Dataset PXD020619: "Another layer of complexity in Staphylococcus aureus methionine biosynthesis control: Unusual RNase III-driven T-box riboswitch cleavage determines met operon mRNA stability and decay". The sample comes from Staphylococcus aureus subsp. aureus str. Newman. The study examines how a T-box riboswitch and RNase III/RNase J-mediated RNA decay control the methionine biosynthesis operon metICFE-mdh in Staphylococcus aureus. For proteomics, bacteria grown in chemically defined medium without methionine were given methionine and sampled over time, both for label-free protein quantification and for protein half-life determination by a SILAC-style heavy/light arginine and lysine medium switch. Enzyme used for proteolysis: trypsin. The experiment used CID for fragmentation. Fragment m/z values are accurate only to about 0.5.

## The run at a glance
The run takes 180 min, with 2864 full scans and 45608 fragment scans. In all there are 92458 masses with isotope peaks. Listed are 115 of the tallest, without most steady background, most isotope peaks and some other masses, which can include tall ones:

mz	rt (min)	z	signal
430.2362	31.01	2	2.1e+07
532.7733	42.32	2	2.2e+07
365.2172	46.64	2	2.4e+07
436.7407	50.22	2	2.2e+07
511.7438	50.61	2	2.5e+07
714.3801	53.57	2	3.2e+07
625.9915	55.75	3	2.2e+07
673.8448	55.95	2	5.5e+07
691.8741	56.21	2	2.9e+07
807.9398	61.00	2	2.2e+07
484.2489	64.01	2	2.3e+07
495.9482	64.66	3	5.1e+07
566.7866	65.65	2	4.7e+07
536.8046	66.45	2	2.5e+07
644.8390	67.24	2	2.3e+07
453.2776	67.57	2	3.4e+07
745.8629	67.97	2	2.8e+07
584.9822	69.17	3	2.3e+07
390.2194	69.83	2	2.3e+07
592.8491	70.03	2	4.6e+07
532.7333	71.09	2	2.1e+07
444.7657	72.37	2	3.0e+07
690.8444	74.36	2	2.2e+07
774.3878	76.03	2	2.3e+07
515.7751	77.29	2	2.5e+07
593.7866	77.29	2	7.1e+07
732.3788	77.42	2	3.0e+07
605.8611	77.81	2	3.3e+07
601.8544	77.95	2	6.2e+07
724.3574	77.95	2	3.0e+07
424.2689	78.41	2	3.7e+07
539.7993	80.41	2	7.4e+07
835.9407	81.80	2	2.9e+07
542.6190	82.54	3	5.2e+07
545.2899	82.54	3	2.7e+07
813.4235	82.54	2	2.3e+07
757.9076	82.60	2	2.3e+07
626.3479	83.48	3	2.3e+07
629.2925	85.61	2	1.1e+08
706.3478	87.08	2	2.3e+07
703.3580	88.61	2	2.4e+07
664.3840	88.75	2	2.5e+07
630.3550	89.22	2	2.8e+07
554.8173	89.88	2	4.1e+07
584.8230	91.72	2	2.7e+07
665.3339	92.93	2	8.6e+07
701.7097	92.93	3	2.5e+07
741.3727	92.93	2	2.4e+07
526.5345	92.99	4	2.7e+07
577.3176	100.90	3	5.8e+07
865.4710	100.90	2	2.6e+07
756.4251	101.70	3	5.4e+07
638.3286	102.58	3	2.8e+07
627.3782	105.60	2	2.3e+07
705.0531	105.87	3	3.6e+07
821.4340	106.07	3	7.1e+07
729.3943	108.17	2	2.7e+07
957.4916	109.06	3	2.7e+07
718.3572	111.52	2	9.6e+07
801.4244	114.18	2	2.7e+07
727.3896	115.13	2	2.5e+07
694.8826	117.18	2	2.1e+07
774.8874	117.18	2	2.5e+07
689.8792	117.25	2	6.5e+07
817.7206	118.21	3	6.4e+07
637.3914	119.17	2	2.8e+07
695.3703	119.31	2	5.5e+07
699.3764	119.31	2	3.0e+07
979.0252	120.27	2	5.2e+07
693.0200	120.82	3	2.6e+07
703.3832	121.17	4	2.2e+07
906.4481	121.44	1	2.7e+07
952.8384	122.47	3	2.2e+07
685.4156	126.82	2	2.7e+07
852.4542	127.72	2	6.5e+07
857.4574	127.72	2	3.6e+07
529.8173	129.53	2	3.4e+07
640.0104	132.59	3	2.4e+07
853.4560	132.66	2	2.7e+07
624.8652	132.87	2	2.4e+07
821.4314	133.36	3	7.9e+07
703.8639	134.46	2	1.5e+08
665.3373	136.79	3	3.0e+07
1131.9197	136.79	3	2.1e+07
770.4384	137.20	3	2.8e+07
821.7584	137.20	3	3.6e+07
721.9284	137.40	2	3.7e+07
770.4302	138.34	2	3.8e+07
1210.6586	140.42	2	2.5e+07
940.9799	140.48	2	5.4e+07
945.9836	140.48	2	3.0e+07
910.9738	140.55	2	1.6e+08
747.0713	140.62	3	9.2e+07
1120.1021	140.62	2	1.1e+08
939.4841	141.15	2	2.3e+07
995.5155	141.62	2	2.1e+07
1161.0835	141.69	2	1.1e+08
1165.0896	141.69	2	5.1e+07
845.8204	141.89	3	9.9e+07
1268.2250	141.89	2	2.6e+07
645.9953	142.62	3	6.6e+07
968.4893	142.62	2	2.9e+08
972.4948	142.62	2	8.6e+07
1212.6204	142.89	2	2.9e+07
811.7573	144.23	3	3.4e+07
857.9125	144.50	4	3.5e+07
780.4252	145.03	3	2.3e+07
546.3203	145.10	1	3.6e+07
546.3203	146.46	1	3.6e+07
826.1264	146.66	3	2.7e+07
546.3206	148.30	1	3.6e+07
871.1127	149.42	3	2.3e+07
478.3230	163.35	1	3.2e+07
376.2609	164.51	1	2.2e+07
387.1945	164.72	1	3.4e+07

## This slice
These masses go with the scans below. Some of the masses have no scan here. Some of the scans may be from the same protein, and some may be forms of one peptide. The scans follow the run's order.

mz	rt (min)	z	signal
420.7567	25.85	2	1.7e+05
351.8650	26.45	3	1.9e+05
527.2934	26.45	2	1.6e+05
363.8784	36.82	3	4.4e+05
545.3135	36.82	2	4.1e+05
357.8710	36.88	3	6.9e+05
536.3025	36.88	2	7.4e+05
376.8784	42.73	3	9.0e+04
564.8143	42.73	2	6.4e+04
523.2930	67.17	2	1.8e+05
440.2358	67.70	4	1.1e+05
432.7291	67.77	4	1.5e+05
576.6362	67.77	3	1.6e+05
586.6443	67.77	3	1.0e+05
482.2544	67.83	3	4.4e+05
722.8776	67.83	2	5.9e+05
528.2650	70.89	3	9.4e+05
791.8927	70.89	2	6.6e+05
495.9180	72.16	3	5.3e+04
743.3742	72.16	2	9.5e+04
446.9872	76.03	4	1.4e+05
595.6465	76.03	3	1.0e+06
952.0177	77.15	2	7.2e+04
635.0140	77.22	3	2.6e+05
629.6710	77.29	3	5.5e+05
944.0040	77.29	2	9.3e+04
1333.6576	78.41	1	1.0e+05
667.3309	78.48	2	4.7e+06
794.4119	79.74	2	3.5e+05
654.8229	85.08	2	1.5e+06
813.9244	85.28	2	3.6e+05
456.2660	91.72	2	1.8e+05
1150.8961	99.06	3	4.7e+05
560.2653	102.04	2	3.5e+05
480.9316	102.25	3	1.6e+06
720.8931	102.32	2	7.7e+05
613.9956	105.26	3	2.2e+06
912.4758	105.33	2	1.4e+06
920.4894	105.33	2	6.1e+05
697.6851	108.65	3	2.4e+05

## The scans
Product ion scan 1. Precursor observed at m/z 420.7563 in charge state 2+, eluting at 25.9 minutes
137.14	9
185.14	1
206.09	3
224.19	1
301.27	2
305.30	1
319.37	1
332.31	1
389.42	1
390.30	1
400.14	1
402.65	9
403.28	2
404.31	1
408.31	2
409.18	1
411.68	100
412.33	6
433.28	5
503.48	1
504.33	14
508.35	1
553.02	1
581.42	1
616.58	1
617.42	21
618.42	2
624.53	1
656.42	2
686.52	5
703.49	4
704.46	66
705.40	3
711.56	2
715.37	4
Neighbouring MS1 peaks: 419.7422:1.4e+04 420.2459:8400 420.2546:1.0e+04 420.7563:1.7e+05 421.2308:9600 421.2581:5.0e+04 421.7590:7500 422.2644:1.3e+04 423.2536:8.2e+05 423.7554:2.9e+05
Sequence: K(+8)SIATFR(+10)
Probability: 99%
Protein: Large ribosomal subunit protein uL5 (rplE, A6QJ80)
Fragment annotation:
411.68 precursor-H2O++
704.46 y6+
617.42 y5+
504.33 y4+
433.28 y3+
686.52 y6-H2O+
206.09 b2-H2O+
705.40 y6+ isotope
408.31 b4+
618.42 y5+ isotope

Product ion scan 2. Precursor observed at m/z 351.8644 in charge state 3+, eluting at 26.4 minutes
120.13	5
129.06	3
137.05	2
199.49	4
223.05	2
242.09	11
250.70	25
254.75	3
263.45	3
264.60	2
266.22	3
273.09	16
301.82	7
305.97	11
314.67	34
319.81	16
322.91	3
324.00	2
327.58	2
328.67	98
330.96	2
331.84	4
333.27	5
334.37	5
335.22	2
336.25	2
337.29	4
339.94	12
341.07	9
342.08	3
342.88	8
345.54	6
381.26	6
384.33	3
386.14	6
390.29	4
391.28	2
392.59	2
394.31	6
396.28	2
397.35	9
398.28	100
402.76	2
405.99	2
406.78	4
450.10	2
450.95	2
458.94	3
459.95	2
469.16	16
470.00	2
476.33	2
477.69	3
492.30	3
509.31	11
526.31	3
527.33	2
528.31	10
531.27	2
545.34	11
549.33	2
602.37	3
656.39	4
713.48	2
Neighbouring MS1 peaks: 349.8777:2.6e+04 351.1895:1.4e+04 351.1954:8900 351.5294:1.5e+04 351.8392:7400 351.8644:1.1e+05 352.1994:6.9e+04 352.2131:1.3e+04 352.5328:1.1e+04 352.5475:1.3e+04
Sequence: VR(+10)DFQGVSK(+8)
Probability: 99%
Protein: Large ribosomal subunit protein uL5 (rplE, A6QJ80)
Fragment annotation:
398.28 y4+
328.67 b5++
319.81 b5-H2O++
242.09 y2+
509.31 y5-NH3+
528.31 b4+
381.26 b3+
120.13 imm. F
656.39 b5+
406.78 b7++
337.29 y6++
266.22 b2+
526.31 y5+

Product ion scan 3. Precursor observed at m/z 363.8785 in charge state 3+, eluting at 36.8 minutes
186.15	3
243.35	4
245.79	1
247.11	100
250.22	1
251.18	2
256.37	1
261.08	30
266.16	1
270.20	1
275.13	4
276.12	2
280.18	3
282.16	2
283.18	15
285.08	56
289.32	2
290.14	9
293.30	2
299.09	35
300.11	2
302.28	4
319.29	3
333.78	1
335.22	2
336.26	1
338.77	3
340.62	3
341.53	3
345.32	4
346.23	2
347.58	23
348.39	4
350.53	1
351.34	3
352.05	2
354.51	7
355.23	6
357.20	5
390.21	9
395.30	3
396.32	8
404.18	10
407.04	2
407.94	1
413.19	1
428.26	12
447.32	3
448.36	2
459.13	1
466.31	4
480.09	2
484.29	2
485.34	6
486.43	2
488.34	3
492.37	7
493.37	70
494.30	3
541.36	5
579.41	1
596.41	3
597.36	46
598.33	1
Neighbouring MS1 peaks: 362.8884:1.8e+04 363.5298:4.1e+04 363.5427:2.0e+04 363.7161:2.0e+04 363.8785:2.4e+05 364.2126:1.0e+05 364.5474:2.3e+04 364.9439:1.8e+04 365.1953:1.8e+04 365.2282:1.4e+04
Sequence: LR(+10)EGMPIGAK(+8)
Probability: 99%
Protein: Large ribosomal subunit protein uL5 (rplE, A6QJ80)
Fragment annotation:
247.11 y5++
493.37 y5+
597.36 b5+
299.09 b5++
347.58 b6++
283.18 y3+
404.18 b7++
290.14 b5-H2O++
396.32 y4+
466.31 b4+
280.18 b2+
494.30 y5+ isotope
598.33 b5+ isotope

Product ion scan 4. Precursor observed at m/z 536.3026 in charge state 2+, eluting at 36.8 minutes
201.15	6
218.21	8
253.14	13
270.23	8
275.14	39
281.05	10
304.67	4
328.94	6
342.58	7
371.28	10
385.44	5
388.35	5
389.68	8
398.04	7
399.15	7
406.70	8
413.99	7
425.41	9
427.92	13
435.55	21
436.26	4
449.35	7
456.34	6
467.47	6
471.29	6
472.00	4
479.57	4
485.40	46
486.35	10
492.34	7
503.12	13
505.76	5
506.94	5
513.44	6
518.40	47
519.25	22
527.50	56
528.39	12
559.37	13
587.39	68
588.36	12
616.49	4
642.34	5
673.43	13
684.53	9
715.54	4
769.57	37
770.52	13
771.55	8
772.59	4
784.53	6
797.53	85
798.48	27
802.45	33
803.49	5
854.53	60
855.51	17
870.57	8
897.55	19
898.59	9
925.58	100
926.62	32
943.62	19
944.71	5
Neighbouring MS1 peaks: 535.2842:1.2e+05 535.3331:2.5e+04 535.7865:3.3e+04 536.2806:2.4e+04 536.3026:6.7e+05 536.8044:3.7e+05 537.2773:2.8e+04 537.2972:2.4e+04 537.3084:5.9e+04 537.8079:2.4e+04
Sequence: LREGMPIGAK
Probability: 99%
Protein: Large ribosomal subunit protein uL5 (rplE, A6QJ80)
Fragment annotation:
925.58 b9+
797.53 b7+
587.39 b5+
854.53 b8+
527.50 precursor-H2O++
485.40 y5+
275.14 y3+
802.45 y8+
926.62 b9+ isotope
798.48 b7+ isotope
897.55 a9+
855.51 b8+ isotope
427.92 b8++
673.43 y7+
559.37 a5+
253.14 b2-NH3+
588.36 b5+ isotope
486.35 y5+ isotope
371.28 a3+ or y4-NH3+
684.53 b6+
270.23 b2+
218.21 y2+
784.53 y8-H2O+
456.34 b4+
201.15 y2-NH3+
388.35 y4+
803.49 y8+ isotope
616.49 y6+

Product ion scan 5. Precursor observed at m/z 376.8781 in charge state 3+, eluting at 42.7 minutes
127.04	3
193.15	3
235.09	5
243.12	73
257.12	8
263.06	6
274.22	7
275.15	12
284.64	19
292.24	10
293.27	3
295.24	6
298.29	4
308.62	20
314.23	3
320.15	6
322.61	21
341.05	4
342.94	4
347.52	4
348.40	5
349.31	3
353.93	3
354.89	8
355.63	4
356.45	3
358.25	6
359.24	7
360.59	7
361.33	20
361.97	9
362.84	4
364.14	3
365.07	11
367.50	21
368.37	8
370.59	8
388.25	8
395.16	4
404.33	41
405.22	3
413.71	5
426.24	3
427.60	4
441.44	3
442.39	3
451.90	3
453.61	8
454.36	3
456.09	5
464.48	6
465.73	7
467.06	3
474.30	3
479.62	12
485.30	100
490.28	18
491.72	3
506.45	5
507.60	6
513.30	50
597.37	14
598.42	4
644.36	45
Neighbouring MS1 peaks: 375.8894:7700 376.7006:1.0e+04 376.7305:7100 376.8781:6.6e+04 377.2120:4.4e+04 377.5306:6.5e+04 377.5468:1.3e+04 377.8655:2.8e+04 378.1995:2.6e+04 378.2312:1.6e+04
Against scan 4, the neutral mass is about 57.02 Da heavier. The peaks in common include scan 4's y3+, y4+ and y5+. Shifted by that mass: scan 4's b4+ to 513.30, b5+ to 644.36.
Sequence: (cam)-LREGMPIGAK
Probability: 85%
Other contenders: other (15%)
Protein: Large ribosomal subunit protein uL5 (rplE, A6QJ80)
Fragment annotation:
485.30 y5+
243.12 y5++
513.30 b4+
644.36 b5+
322.61 b5++
308.62 y6++
479.62 y9++
275.15 y3+
257.12 y3-H2O+ or b4++
388.25 y4+
491.72 b9++

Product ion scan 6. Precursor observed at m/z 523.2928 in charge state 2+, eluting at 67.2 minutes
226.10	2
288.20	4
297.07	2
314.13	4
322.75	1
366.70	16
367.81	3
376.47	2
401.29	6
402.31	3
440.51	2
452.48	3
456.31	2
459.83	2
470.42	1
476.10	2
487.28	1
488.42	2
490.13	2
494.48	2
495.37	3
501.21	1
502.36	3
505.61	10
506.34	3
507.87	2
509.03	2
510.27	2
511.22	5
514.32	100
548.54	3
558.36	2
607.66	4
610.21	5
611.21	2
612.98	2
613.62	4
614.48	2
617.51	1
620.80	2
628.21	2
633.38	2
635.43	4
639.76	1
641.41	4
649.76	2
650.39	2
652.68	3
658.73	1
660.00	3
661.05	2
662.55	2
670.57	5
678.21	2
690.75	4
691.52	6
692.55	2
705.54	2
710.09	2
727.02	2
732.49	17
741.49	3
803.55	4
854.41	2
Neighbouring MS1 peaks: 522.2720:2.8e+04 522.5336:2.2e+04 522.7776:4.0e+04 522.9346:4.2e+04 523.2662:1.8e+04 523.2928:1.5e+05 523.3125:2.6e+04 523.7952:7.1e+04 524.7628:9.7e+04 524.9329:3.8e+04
Sequence: QNAPSFIIR
Probability: 99%
Protein: Capsular polysaccharide biosynthesis protein CapI (capI, A0A0H3KA17)
Fragment annotation:
514.32 precursor-H2O++
732.49 y6+
366.70 y6++
401.29 y3+
803.55 y7+
288.20 y2+
635.43 y5+
314.13 b3+
741.49 b7-NH3+
548.54 y4+
854.41 b8-NH3+
297.07 b3-NH3+

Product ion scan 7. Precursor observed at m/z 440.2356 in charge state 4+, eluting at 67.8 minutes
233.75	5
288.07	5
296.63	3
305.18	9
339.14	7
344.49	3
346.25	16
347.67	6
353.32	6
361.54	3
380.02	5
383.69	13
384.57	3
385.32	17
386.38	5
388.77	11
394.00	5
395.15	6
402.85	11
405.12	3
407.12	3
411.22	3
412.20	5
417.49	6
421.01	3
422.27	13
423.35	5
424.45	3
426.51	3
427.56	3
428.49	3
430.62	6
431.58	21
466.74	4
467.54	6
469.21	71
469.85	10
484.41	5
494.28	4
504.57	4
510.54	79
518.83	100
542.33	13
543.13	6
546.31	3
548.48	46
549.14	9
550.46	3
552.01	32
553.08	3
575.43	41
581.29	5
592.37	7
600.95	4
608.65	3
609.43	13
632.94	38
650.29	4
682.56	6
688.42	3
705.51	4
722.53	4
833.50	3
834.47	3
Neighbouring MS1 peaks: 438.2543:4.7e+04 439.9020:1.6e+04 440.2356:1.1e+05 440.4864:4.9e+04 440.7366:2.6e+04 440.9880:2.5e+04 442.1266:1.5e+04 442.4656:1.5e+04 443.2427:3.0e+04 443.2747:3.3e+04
Sequence: NNR(+10)VDIVDR(+10)DVWAR(+10)
Probability: 99%
Protein: Ferrichrome ABC transporter lipoprotein (NWMN_2078, A0A0H3K9U6)
Fragment annotation:
518.83 y8++
469.21 y7++ or b8++
575.43 y9++
632.94 y10++
552.01 b9++
346.25 y8+++
609.43 b10++ or b5+
422.27 y10+++
305.18 b5++
395.15 b3+
494.28 b4+
722.53 b6+

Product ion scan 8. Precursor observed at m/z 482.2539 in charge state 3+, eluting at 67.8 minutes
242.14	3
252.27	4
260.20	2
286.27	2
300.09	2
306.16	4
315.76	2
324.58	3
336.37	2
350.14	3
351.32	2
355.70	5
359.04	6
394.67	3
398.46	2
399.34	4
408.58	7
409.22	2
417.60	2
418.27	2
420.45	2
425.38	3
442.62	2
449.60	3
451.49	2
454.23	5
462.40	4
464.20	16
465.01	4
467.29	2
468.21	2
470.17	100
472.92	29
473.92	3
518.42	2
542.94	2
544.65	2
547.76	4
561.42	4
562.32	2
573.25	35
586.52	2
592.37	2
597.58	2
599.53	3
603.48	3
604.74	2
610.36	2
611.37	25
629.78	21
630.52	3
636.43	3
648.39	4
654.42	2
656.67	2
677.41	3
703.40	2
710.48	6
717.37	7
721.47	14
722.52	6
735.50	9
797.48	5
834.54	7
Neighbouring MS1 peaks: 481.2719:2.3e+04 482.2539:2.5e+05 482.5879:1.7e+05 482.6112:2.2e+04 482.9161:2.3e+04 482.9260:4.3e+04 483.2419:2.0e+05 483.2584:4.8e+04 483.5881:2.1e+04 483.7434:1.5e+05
Sequence: K(+8)FNYSSVMEVPK(+8)
Probability: 99%
Protein: Large ribosomal subunit protein uL5 (rplE, A6QJ80)
Fragment annotation:
611.37 y5+
735.50 b6+
834.54 b7+
710.48 y6+
797.48 y7+
399.34 y7++
252.27 y2+
462.40 y4-H2O+
561.42 b4+
648.39 b5+
562.32 b4+ isotope

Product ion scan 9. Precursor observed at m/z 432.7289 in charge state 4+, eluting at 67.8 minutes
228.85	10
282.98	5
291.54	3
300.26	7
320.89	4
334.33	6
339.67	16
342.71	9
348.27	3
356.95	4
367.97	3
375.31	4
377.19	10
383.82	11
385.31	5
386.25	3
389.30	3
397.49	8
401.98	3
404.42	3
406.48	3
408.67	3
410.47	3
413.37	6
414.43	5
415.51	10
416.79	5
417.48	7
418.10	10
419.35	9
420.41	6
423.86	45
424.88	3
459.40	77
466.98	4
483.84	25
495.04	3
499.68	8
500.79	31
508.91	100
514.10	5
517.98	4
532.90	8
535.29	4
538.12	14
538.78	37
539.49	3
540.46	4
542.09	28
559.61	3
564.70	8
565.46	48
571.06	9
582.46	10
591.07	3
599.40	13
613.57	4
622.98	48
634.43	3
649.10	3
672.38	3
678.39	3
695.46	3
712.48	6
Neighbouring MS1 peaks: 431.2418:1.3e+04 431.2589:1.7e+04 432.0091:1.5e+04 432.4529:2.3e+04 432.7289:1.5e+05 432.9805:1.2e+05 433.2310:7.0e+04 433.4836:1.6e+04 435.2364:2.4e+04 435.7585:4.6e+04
Sequence: NNRVDIVDRDVWAR
Probability: 99%
Protein: Ferrichrome ABC transporter lipoprotein (NWMN_2078, A0A0H3K9U6)
Fragment annotation:
508.91 y8++
459.40 y7++
622.98 y10++
565.46 y9++
538.78 y13+++
500.79 y12+++
542.09 b9++
339.67 y8+++
599.40 b10++
377.19 y9+++
228.85 b2+
415.51 y10+++
571.06 a5+

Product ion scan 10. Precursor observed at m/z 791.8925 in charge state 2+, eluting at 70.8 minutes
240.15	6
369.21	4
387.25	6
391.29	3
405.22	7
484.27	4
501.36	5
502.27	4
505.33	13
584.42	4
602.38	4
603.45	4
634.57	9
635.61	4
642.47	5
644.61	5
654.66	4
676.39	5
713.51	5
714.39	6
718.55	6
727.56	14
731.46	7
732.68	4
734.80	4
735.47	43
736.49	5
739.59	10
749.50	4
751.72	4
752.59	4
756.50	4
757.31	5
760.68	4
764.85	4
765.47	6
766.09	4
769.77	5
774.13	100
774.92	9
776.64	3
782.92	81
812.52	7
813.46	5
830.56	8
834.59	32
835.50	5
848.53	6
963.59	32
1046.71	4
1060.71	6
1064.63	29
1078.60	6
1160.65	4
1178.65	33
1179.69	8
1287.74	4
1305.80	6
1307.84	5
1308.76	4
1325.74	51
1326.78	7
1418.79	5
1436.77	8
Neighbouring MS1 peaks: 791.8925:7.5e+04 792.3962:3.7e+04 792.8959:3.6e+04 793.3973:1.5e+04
Sequence: EKFNTEVTENLMK
Probability: 99%
Protein: Large ribosomal subunit protein uL5 (rplE, A6QJ80)
Fragment annotation:
782.92 precursor-H2O++
1325.74 y11+
735.47 y6+
1178.65 y10+
963.59 y8+
834.59 y7+
1064.63 y9+
727.56 y12++
505.33 y4+
634.57 y5+
1436.77 b12+
830.56 b7-H2O+
1179.69 y10+ isotope
731.46 b6-H2O+
405.22 b3+
1326.78 y11+ isotope
1078.60 b9+
240.15 b2-H2O+
1305.80 b11+
1060.71 b9-H2O+
848.53 b7+
387.25 b3-H2O+
736.49 y6+ isotope
501.36 b4-H2O+
1418.79 b12-H2O+
835.50 y7+ isotope
602.38 b5-H2O+
635.61 y5+ isotope
1287.74 b11-H2O+
1160.65 y10-H2O+
749.50 b6+
391.29 y3+

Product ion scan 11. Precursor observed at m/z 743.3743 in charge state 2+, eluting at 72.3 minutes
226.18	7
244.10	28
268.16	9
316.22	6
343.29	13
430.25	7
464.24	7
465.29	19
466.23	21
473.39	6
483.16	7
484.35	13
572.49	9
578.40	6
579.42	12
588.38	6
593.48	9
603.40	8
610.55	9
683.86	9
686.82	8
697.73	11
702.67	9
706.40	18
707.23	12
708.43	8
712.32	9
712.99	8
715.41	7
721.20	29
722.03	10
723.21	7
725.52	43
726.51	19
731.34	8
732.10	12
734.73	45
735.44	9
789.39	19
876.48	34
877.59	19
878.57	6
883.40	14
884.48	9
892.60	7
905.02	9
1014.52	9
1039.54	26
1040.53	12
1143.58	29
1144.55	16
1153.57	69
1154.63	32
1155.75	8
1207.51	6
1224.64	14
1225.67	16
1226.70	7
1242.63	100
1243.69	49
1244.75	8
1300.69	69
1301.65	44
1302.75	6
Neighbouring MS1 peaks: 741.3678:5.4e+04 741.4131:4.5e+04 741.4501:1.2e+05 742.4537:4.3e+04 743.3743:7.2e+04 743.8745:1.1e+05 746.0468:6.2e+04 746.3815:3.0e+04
Sequence: (cam)-KFNYSSVMEVPK
Probability: 85%
Other contenders: K(cam)FNYSSVMEVPK (5%)
Positional isomers that this scan does not fully resolve.
Protein: Large ribosomal subunit protein uL5 (rplE, A6QJ80)
Fragment annotation for the leading candidate:
1242.63 b10+
1153.57 y10+
1300.69 y11+
1243.69 b10+ isotope
734.73 precursor-H2O++
1301.65 y11+ isotope
876.48 y8+
1154.63 y10+ isotope
1143.58 b9+
244.10 y2+
1039.54 y9+
789.39 y7+
877.59 y8+ isotope
1225.67 b10-NH3+
1144.55 b9+ isotope
883.40 b7+
1224.64 b10-H2O+
343.29 y3+
1040.53 y9+ isotope
572.49 b9++
884.48 b7+ isotope
1014.52 b8+
603.40 y5+
430.25 b3-NH3+
1226.70 b10-NH3+ isotope
226.18 y2-H2O+
316.22 b2-NH3+

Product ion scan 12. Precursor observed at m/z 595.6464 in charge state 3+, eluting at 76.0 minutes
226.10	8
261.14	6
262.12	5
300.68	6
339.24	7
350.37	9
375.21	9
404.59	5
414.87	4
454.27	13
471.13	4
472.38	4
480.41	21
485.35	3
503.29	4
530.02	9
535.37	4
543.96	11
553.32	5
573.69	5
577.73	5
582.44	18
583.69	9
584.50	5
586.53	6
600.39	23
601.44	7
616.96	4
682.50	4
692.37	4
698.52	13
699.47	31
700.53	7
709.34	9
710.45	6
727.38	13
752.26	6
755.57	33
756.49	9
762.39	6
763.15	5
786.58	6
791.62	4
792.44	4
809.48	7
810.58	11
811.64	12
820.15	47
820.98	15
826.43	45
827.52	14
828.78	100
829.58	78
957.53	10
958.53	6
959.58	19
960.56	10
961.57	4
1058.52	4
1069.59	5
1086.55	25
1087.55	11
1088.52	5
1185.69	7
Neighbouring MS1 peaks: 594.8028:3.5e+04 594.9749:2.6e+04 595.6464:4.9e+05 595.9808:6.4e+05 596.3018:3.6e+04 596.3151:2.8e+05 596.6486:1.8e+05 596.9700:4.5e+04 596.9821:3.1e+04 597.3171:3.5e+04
Sequence: KFNYSSVMEVPKIDK
Probability: 99%
Protein: Large ribosomal subunit protein uL5 (rplE, A6QJ80)
Fragment annotation:
828.78 y14++
820.15 b14++
826.43 b7+
755.57 y13++
699.47 y6+
1086.55 b9+
600.39 y5+
480.41 y8++
959.58 y8+
582.44 y5-H2O+
827.52 b7+ isotope
698.52 y12++
727.38 b6+
1087.55 b9+ isotope
543.96 b9++
957.53 b8+
960.56 y8+ isotope
375.21 y3+
709.34 b6-H2O+
530.02 y9++
350.37 y6++
1185.69 b10+
700.53 y6+ isotope
601.44 y5+ isotope
762.39 b13++
958.53 b8+ isotope
553.32 b4+
616.96 y11++
503.29 y4+
414.87 y7++
682.50 y6-NH3+
485.35 y4-H2O+

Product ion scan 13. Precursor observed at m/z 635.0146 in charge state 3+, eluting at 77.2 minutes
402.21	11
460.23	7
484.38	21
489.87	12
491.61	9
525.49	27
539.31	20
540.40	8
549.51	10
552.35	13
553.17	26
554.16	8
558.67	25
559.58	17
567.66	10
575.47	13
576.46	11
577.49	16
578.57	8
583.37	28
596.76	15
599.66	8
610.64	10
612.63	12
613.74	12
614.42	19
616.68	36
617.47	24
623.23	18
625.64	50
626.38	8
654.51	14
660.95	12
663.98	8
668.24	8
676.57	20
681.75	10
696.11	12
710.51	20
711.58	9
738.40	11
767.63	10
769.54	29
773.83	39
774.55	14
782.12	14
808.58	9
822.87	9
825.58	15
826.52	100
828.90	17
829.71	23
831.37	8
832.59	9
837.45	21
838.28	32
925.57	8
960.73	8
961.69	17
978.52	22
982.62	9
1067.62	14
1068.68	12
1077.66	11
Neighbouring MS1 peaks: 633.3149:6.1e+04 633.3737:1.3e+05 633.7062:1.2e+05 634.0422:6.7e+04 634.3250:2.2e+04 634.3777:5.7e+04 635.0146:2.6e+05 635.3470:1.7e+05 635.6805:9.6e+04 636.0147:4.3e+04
Sequence: IDK(+8)IVVNMGVGDAVQNSK(+8)
Probability: 99%
Protein: Large ribosomal subunit protein uL5 (rplE, A6QJ80)
Fragment annotation:
826.52 y8+
625.64 b12++
616.68 b12-H2O++
838.28 y16++
769.54 y7+
583.37 y5+
484.38 y4+
710.51 b14++
676.57 b6+
614.42 y12++
577.49 b5+
654.51 y6+
774.55 b15++
660.95 b13++
489.87 b9++
1077.66 b10+
549.51 a5+
982.62 y10+
663.98 y13++
578.57 b5+ isotope
831.37 b16++
925.57 y9+
960.73 b9-H2O+

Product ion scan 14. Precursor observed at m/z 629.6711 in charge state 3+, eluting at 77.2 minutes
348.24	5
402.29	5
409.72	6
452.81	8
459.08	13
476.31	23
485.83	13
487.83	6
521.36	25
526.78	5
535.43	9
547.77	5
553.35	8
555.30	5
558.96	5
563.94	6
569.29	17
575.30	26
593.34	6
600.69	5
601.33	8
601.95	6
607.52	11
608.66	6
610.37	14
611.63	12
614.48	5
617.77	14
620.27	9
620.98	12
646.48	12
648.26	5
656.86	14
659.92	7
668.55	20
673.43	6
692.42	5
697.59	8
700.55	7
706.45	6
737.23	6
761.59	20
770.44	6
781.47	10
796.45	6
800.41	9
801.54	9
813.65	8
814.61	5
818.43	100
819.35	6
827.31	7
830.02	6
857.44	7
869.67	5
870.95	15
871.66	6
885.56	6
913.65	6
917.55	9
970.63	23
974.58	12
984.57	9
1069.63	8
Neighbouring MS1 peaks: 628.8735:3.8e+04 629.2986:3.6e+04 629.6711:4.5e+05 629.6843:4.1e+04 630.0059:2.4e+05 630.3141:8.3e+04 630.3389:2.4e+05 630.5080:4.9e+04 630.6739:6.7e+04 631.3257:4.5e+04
Sequence: IDKIVVNMGVGDAVQNSK
Probability: 99%
Protein: Large ribosomal subunit protein uL5 (rplE, A6QJ80)
Fragment annotation:
818.43 y8+
575.30 y5+
476.31 y4+
970.63 b9+
761.59 y7+ or b15-H2O++
668.55 b6+
870.95 b17++
610.37 y12++
656.86 b13++
485.83 b9++
646.48 y6+
974.58 y10+
800.41 y8-H2O+
535.43 b10++
917.55 y9+
553.35 y11++
601.33 y12-H2O++
1069.63 b10+
659.92 y13++
885.56 a8+
830.02 y16++
819.35 y8+ isotope
563.94 b11++
913.65 b8+
770.44 b15++
487.83 y10++
706.45 b14++
348.24 y3+

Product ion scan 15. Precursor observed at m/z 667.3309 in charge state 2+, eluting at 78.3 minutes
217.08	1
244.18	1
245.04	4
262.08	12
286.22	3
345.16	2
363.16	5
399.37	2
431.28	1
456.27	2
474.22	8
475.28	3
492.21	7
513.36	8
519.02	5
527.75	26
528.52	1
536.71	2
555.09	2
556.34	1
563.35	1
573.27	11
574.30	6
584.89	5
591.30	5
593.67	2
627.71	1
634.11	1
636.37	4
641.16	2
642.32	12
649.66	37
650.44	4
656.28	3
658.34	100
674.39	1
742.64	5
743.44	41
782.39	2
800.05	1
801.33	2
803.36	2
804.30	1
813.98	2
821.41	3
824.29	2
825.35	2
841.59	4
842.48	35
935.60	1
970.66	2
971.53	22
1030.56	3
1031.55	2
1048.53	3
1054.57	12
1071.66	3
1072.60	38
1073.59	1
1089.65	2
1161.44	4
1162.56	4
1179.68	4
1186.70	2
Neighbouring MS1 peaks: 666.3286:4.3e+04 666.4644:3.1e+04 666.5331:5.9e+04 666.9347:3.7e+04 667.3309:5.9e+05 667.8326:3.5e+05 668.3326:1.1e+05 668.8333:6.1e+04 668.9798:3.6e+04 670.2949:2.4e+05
Sequence: FNTEVTENLMK(+8)
Probability: 99%
Protein: Large ribosomal subunit protein uL5 (rplE, A6QJ80)
Fragment annotation:
658.34 precursor-H2O++
743.44 y6+
1072.60 y9+
842.48 y7+
527.75 y9-H2O++
971.53 y8+
1054.57 y9-H2O+
642.32 y5+
262.08 b2+
573.27 b5-H2O+
474.22 b4-H2O+
513.36 y4+
492.21 b4+
591.30 b5+
363.16 b3+
1162.56 b10-NH3+
245.04 b2-NH3+
1179.68 b10+
286.22 y2+
821.41 b7+
1030.56 b9-H2O+
1048.53 b9+
345.16 b3-H2O+
1186.70 y10+
803.36 b7-H2O+
1073.59 y9+ isotope
674.39 b6-H2O+

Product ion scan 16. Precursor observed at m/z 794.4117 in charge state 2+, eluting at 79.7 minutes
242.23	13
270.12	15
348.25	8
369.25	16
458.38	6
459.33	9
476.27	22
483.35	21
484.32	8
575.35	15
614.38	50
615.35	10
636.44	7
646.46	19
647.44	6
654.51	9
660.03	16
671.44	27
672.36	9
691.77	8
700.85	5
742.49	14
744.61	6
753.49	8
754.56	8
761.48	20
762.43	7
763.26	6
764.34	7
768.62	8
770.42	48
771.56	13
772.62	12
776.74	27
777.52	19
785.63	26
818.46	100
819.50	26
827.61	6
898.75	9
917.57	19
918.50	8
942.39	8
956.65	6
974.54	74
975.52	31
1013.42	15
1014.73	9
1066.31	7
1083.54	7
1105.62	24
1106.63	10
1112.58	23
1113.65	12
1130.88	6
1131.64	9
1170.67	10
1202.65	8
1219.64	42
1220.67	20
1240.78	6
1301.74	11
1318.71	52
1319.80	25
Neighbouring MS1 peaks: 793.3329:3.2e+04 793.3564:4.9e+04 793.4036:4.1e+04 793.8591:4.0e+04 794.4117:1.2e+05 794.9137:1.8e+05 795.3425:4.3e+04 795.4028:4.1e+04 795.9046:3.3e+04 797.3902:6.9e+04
Compared with scan 14, this peptide measures about 299.18 Da lighter. The peaks in common include that scan's y3+, y4+, y5+, y6+, y8+, y9+, y10+ and y13++. Shifted by that mass: that scan's b6+ to 369.25 (b3+ here), b8+ to 614.38 (b5+ here), b9+ to 671.44 (b6+ here), b10+ to 770.42 (b7+ here).
Sequence: (cam)-IVVNMGVGDAVQNSK
Probability: 75%
Other contenders: other (25%)
Protein: Large ribosomal subunit protein uL5 (rplE, A6QJ80), if the peptide is right
Fragment annotation:
818.46 y8+
974.54 y10+
1318.71 y13+
614.38 b5+
770.42 b7+
1219.64 y12+
975.52 y10+ isotope
671.44 b6+
785.63 precursor-H2O++
819.50 y8+ isotope
1319.80 y13+ isotope
1105.62 y11+
1112.58 b11+
476.27 y4+
483.35 b4+
761.48 y7+
1220.67 y12+ isotope
917.57 y9+
646.46 y6+
660.03 y13++
369.25 b3+
1013.42 b10+
270.12 b2+
575.35 y5+
742.49 a7+
771.56 b7+ isotope
242.23 a2+
1113.65 b11+ isotope
1106.63 y11+ isotope
615.35 b5+ isotope
672.36 b6+ isotope
654.51 b6-NH3+
459.33 y9++ or y4-NH3+
348.25 y3+
918.50 y9+ isotope
753.49 b7-NH3+
1202.65 y12-NH3+
942.39 b9+
484.32 b4+ isotope
762.43 y7+ isotope
1240.78 b12+
458.38 y4-H2O+
647.44 y6+ isotope
827.61 b8+
956.65 y10-H2O+

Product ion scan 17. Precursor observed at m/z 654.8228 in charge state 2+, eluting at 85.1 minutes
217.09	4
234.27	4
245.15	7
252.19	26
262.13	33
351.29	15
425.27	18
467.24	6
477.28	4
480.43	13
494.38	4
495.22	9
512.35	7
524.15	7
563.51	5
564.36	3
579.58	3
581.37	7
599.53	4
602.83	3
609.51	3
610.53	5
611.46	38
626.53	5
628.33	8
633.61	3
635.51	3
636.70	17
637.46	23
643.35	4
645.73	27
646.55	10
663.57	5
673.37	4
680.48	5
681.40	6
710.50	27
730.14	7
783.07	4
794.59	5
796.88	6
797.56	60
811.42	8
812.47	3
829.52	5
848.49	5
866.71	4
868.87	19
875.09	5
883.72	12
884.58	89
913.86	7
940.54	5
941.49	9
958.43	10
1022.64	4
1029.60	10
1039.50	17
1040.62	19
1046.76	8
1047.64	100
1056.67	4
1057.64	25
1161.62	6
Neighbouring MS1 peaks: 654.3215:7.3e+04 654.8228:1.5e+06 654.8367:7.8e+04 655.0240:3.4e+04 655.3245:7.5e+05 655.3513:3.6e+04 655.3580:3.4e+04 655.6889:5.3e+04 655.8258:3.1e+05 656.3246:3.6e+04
Relative to scan 8, the neutral mass is about 136.11 Da lighter. The peaks in common include that scan's y2+, y5+, y6+ and y7+. Moved by the same mass: scan 8's b4+ to 425.27 (b3+ here), b5+ to 512.35 (b4+ here).
Sequence: FNYSSVMEVPK(+8)
Probability: 99%
Protein: Large ribosomal subunit protein uL5 (rplE, A6QJ80)
Fragment annotation:
1047.64 y9+
884.58 y8+
797.56 y7+
611.46 y5+
262.13 b2+
710.50 y6+
645.73 precursor-H2O++
252.19 y2+
1057.64 b9+
1040.62 b9-NH3+
425.27 b3+
1039.50 b9-H2O+
351.29 y3+
480.43 y4+
958.43 b8+
1029.60 y9-H2O+ or a9+
941.49 b8-NH3+
495.22 b4-NH3+
811.42 b7-H2O+
512.35 b4+
245.15 b2-NH3+
1161.62 y10+
681.40 b6-NH3+
940.54 b8-H2O+
829.52 b7+
680.48 b6-H2O+
494.38 b4-H2O+

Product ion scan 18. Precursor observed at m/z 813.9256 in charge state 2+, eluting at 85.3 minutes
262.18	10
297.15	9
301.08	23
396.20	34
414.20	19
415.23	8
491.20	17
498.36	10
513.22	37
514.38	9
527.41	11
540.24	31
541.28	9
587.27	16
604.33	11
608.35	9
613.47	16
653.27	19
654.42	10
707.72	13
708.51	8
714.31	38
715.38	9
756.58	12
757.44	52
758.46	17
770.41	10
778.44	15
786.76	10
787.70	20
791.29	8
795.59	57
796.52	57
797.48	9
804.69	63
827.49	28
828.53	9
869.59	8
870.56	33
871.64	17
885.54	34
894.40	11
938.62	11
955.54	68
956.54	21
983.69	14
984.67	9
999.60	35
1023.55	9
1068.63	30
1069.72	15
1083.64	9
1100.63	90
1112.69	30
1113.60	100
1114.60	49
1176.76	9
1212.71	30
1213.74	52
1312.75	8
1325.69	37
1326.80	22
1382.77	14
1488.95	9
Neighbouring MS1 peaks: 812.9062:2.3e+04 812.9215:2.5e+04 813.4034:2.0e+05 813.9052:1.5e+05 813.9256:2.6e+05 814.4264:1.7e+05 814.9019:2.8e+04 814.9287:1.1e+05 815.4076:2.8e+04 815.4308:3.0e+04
Sequence: EANVITNAPILNDSR
Probability: 99%
Protein: Capsular polysaccharide biosynthesis protein CapI (capI, A0A0H3KA17)
Fragment annotation:
1100.63 y10+
804.69 precursor-H2O++
1213.74 y11+
714.31 y13++
999.60 y9+
396.20 b4-H2O+
885.54 y8+
414.20 b4+
491.20 y4+
587.27 y5-NH3+
527.41 b5+
604.33 y5+
262.18 y2+
1083.64 y10-NH3+
1023.55 b10+
297.15 b3-H2O+
1312.75 y12+

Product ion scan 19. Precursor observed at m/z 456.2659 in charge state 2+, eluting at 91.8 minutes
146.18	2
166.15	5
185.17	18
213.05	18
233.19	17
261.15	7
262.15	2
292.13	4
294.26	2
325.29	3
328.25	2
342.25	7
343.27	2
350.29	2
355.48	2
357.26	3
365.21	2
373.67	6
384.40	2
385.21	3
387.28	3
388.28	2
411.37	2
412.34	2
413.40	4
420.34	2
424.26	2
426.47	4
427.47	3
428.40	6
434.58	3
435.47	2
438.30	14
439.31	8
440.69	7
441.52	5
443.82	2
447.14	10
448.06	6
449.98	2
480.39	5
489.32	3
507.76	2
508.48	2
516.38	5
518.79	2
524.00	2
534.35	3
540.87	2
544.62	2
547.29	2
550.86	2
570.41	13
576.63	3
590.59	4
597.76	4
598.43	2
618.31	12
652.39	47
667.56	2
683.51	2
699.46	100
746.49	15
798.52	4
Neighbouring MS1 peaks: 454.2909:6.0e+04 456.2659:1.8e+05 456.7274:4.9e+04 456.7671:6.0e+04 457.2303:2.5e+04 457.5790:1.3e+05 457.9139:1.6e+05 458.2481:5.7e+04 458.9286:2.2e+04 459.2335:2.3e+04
Sequence: LVELYKF
Probability: 99%
Protein: Capsular polysaccharide biosynthesis protein CapI (capI, A0A0H3KA17)
Fragment annotation:
699.46 y5+
213.05 b2+
185.17 a2+
746.49 b6+
438.30 b4-NH3+
570.41 y4+
618.31 b5+
447.14 precursor-H2O++
342.25 b3+
166.15 y1+
798.52 y6+
294.26 y2+

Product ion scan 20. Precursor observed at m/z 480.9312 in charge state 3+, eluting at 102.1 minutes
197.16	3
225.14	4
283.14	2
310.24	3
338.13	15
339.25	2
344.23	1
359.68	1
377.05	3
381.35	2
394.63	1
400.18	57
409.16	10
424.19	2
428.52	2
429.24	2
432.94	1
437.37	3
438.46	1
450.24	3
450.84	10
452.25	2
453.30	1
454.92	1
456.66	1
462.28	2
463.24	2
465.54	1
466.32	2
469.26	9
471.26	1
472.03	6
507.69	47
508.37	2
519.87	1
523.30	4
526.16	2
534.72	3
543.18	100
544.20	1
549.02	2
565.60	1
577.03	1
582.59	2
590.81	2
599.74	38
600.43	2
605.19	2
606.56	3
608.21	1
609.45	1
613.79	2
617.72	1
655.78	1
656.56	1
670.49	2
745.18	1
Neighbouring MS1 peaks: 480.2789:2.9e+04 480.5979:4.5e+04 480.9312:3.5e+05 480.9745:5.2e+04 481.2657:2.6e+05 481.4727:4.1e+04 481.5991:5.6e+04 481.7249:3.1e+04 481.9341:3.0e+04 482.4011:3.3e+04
Sequence: ELLANFGMPFR(+10)K(+8)
Probability: 99%
Protein: Large ribosomal subunit protein uL5 (rplE, A6QJ80)
Fragment annotation:
543.18 y9++
400.18 y10+++
507.69 y8++
599.74 y10++
338.13 b3-H2O+
450.84 y7++
409.16 b4-H2O+
225.14 b2-H2O+
523.30 b5-H2O+
450.24 y3-H2O+
283.14 y4++

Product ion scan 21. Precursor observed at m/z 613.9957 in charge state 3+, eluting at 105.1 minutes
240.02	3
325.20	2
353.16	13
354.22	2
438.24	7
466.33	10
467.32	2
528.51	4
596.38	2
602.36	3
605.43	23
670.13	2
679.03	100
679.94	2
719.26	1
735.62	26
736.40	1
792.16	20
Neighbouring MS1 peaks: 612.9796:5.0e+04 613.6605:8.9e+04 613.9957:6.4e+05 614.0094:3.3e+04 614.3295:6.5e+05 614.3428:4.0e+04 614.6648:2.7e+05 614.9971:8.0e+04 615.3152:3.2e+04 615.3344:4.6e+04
Sequence: EQLIFPEIDYDK(+8)VSK(+8)
Probability: 90%
Protein: Large ribosomal subunit protein uL5 (rplE, A6QJ80)
Fragment annotation:
679.03 y11++
735.62 y12++
605.43 y10++
792.16 y13++
353.16 b3-H2O+
466.33 b4-H2O+
528.51 y13+++
240.02 b2-H2O+
354.22 b3-H2O+ isotope
467.32 b4-H2O+ isotope

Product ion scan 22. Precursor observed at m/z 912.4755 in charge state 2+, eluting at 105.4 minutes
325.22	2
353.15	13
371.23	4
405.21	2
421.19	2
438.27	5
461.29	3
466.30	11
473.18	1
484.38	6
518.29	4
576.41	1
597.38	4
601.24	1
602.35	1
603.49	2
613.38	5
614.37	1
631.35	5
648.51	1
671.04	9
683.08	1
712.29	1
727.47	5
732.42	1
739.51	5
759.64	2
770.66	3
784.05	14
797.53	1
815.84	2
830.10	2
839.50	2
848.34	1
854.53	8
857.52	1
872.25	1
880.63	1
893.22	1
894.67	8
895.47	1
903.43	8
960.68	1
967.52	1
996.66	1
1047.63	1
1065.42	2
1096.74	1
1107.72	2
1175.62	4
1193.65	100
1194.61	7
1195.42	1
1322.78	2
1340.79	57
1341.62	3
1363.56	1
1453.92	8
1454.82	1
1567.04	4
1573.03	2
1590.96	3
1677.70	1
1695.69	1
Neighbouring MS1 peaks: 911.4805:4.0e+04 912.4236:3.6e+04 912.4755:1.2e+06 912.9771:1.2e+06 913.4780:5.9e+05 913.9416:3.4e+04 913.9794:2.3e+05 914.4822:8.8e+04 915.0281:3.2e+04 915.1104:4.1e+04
Against scan 21, the neutral mass is about 16.03 Da lighter. Moved by the same mass, divided by the ion's charge: scan 21's y10++ to 597.38, y11++ to 671.04, y12++ to 727.47, y13++ to 784.05.
Sequence: EQLIFPEIDYDKVSK
Probability: 99%
Protein: Large ribosomal subunit protein uL5 (rplE, A6QJ80)
Fragment annotation:
1193.65 y10+
1340.79 y11+
784.05 y13++
353.15 b3-H2O+
466.30 b4-H2O+
671.04 y11++
854.53 y7+
1453.92 y12+
903.43 precursor-H2O++
1194.61 y10+ isotope
484.38 b4+
631.35 b5+
613.38 b5-H2O+
727.47 y12++
739.51 y6+
371.23 b3+
1175.62 y10-H2O+
597.38 y10++
1567.04 y13+
1341.62 y11+ isotope
1590.96 b13+
461.29 y4+
603.49 a5+
1454.82 y12+ isotope

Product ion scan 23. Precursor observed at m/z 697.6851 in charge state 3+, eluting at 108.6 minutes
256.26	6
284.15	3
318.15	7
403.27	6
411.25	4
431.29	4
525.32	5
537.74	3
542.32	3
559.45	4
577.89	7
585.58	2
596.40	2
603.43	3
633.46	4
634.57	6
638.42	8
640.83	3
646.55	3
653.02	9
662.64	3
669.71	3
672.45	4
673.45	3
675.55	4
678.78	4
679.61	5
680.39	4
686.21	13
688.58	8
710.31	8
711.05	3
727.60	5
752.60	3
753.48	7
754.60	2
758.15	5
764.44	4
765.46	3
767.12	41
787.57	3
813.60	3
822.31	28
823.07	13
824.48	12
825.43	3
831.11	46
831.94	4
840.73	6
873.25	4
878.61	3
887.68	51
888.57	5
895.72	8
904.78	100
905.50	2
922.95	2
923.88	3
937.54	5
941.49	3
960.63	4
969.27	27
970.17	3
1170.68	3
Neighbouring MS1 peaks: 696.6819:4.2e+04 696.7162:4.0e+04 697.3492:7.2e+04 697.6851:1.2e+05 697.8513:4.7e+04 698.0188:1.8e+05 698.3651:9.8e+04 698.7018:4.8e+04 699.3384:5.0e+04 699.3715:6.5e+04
Sequence: GPYLQLDTEHLADLNPER(+10)
Probability: 99%
Protein: Ferrichrome ABC transporter lipoprotein (NWMN_2078, A0A0H3K9U6)
Fragment annotation:
887.68 y15++
831.11 y14++
767.12 y13++
822.31 y14-H2O++ or y14-NH3++
969.27 y16++
824.48 y7+
653.02 y11++
638.42 y5+
710.31 y12++
753.48 y6+
318.15 b3+
577.89 b10++
634.57 b11++
525.32 y4+
937.54 y8+
727.60 b13++
411.25 y3+
431.29 b4+
672.45 b6+
559.45 b5+
542.32 b5-NH3+
825.43 y7+ isotope
787.57 b7+
754.60 y6+ isotope

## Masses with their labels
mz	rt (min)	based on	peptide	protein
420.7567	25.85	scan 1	K(+8)SIATFR(+10)	rplE
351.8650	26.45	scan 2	VR(+10)DFQGVSK(+8)	rplE
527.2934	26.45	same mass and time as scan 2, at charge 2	VR(+10)DFQGVSK(+8)	rplE
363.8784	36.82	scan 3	LR(+10)EGMPIGAK(+8)	rplE
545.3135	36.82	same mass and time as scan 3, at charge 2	LR(+10)EGMPIGAK(+8)	rplE
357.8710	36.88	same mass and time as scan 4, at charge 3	LREGMPIGAK	rplE
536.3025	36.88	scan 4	LREGMPIGAK	rplE
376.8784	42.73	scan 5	(cam)-LREGMPIGAK	rplE
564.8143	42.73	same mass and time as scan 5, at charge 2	(cam)-LREGMPIGAK	rplE
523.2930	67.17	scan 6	QNAPSFIIR	capI
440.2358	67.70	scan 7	NNR(+10)VDIVDR(+10)DVWAR(+10)	Ferrichrome ABC transporter lipoprotein (A0A0H3K9U6)
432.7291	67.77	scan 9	NNRVDIVDRDVWAR	Ferrichrome ABC transporter lipoprotein (A0A0H3K9U6)
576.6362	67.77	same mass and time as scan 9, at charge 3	NNRVDIVDRDVWAR	Ferrichrome ABC transporter lipoprotein (A0A0H3K9U6)
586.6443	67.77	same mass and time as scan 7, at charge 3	NNR(+10)VDIVDR(+10)DVWAR(+10)	Ferrichrome ABC transporter lipoprotein (A0A0H3K9U6)
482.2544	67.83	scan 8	K(+8)FNYSSVMEVPK(+8)	rplE
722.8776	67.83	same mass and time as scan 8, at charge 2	K(+8)FNYSSVMEVPK(+8)	rplE
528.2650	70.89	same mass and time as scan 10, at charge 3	EKFNTEVTENLMK	rplE
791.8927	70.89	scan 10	EKFNTEVTENLMK	rplE
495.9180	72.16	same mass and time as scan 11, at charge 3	(cam)-KFNYSSVMEVPK (site uncertain)	rplE
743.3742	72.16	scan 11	(cam)-KFNYSSVMEVPK (site uncertain)	rplE
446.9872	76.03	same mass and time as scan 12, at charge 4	KFNYSSVMEVPKIDK	rplE
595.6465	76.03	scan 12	KFNYSSVMEVPKIDK	rplE
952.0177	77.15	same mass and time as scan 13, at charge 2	IDK(+8)IVVNMGVGDAVQNSK(+8)	rplE
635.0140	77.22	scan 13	IDK(+8)IVVNMGVGDAVQNSK(+8)	rplE
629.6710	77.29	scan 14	IDKIVVNMGVGDAVQNSK	rplE
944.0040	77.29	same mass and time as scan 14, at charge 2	IDKIVVNMGVGDAVQNSK	rplE
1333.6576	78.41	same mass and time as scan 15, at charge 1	FNTEVTENLMK(+8)	rplE
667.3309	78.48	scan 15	FNTEVTENLMK(+8)	rplE
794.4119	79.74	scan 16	(cam)-IVVNMGVGDAVQNSK (uncertain)	rplE, if the peptide is right
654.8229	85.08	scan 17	FNYSSVMEVPK(+8)	rplE
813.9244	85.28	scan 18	EANVITNAPILNDSR	capI
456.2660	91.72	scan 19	LVELYKF	capI
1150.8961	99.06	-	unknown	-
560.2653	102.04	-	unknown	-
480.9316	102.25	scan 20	ELLANFGMPFR(+10)K(+8)	rplE
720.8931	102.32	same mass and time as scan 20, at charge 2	ELLANFGMPFR(+10)K(+8)	rplE
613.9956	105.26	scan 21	EQLIFPEIDYDK(+8)VSK(+8)	rplE
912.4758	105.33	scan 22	EQLIFPEIDYDKVSK	rplE
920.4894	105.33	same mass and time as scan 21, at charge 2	EQLIFPEIDYDK(+8)VSK(+8)	rplE
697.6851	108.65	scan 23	GPYLQLDTEHLADLNPER(+10)	Ferrichrome ABC transporter lipoprotein (A0A0H3K9U6)

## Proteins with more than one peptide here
- Scans 1, 2, 3, 4, 5, 8, 10, 11, 12, 13, 14, 15, 17, 20, 21 and 22: 11 peptides of Large ribosomal subunit protein uL5 (rplE, A6QJ80). These scans cover residues 6-48, 72-88, 111-119, 134-148 and 168-179 of its 179 residues. Scan 16 may belong here too.
- Scans 6, 18 and 19: 3 peptides of Capsular polysaccharide biosynthesis protein CapI (capI, A0A0H3KA17). These scans cover residues 170-184, 219-227 and 363-369 of its 369 residues.
- Scans 7, 9 and 23: 2 peptides of Ferrichrome ABC transporter lipoprotein (NWMN_2078, A0A0H3K9U6). These scans cover residues 242-259 and 291-304 of its 327 residues.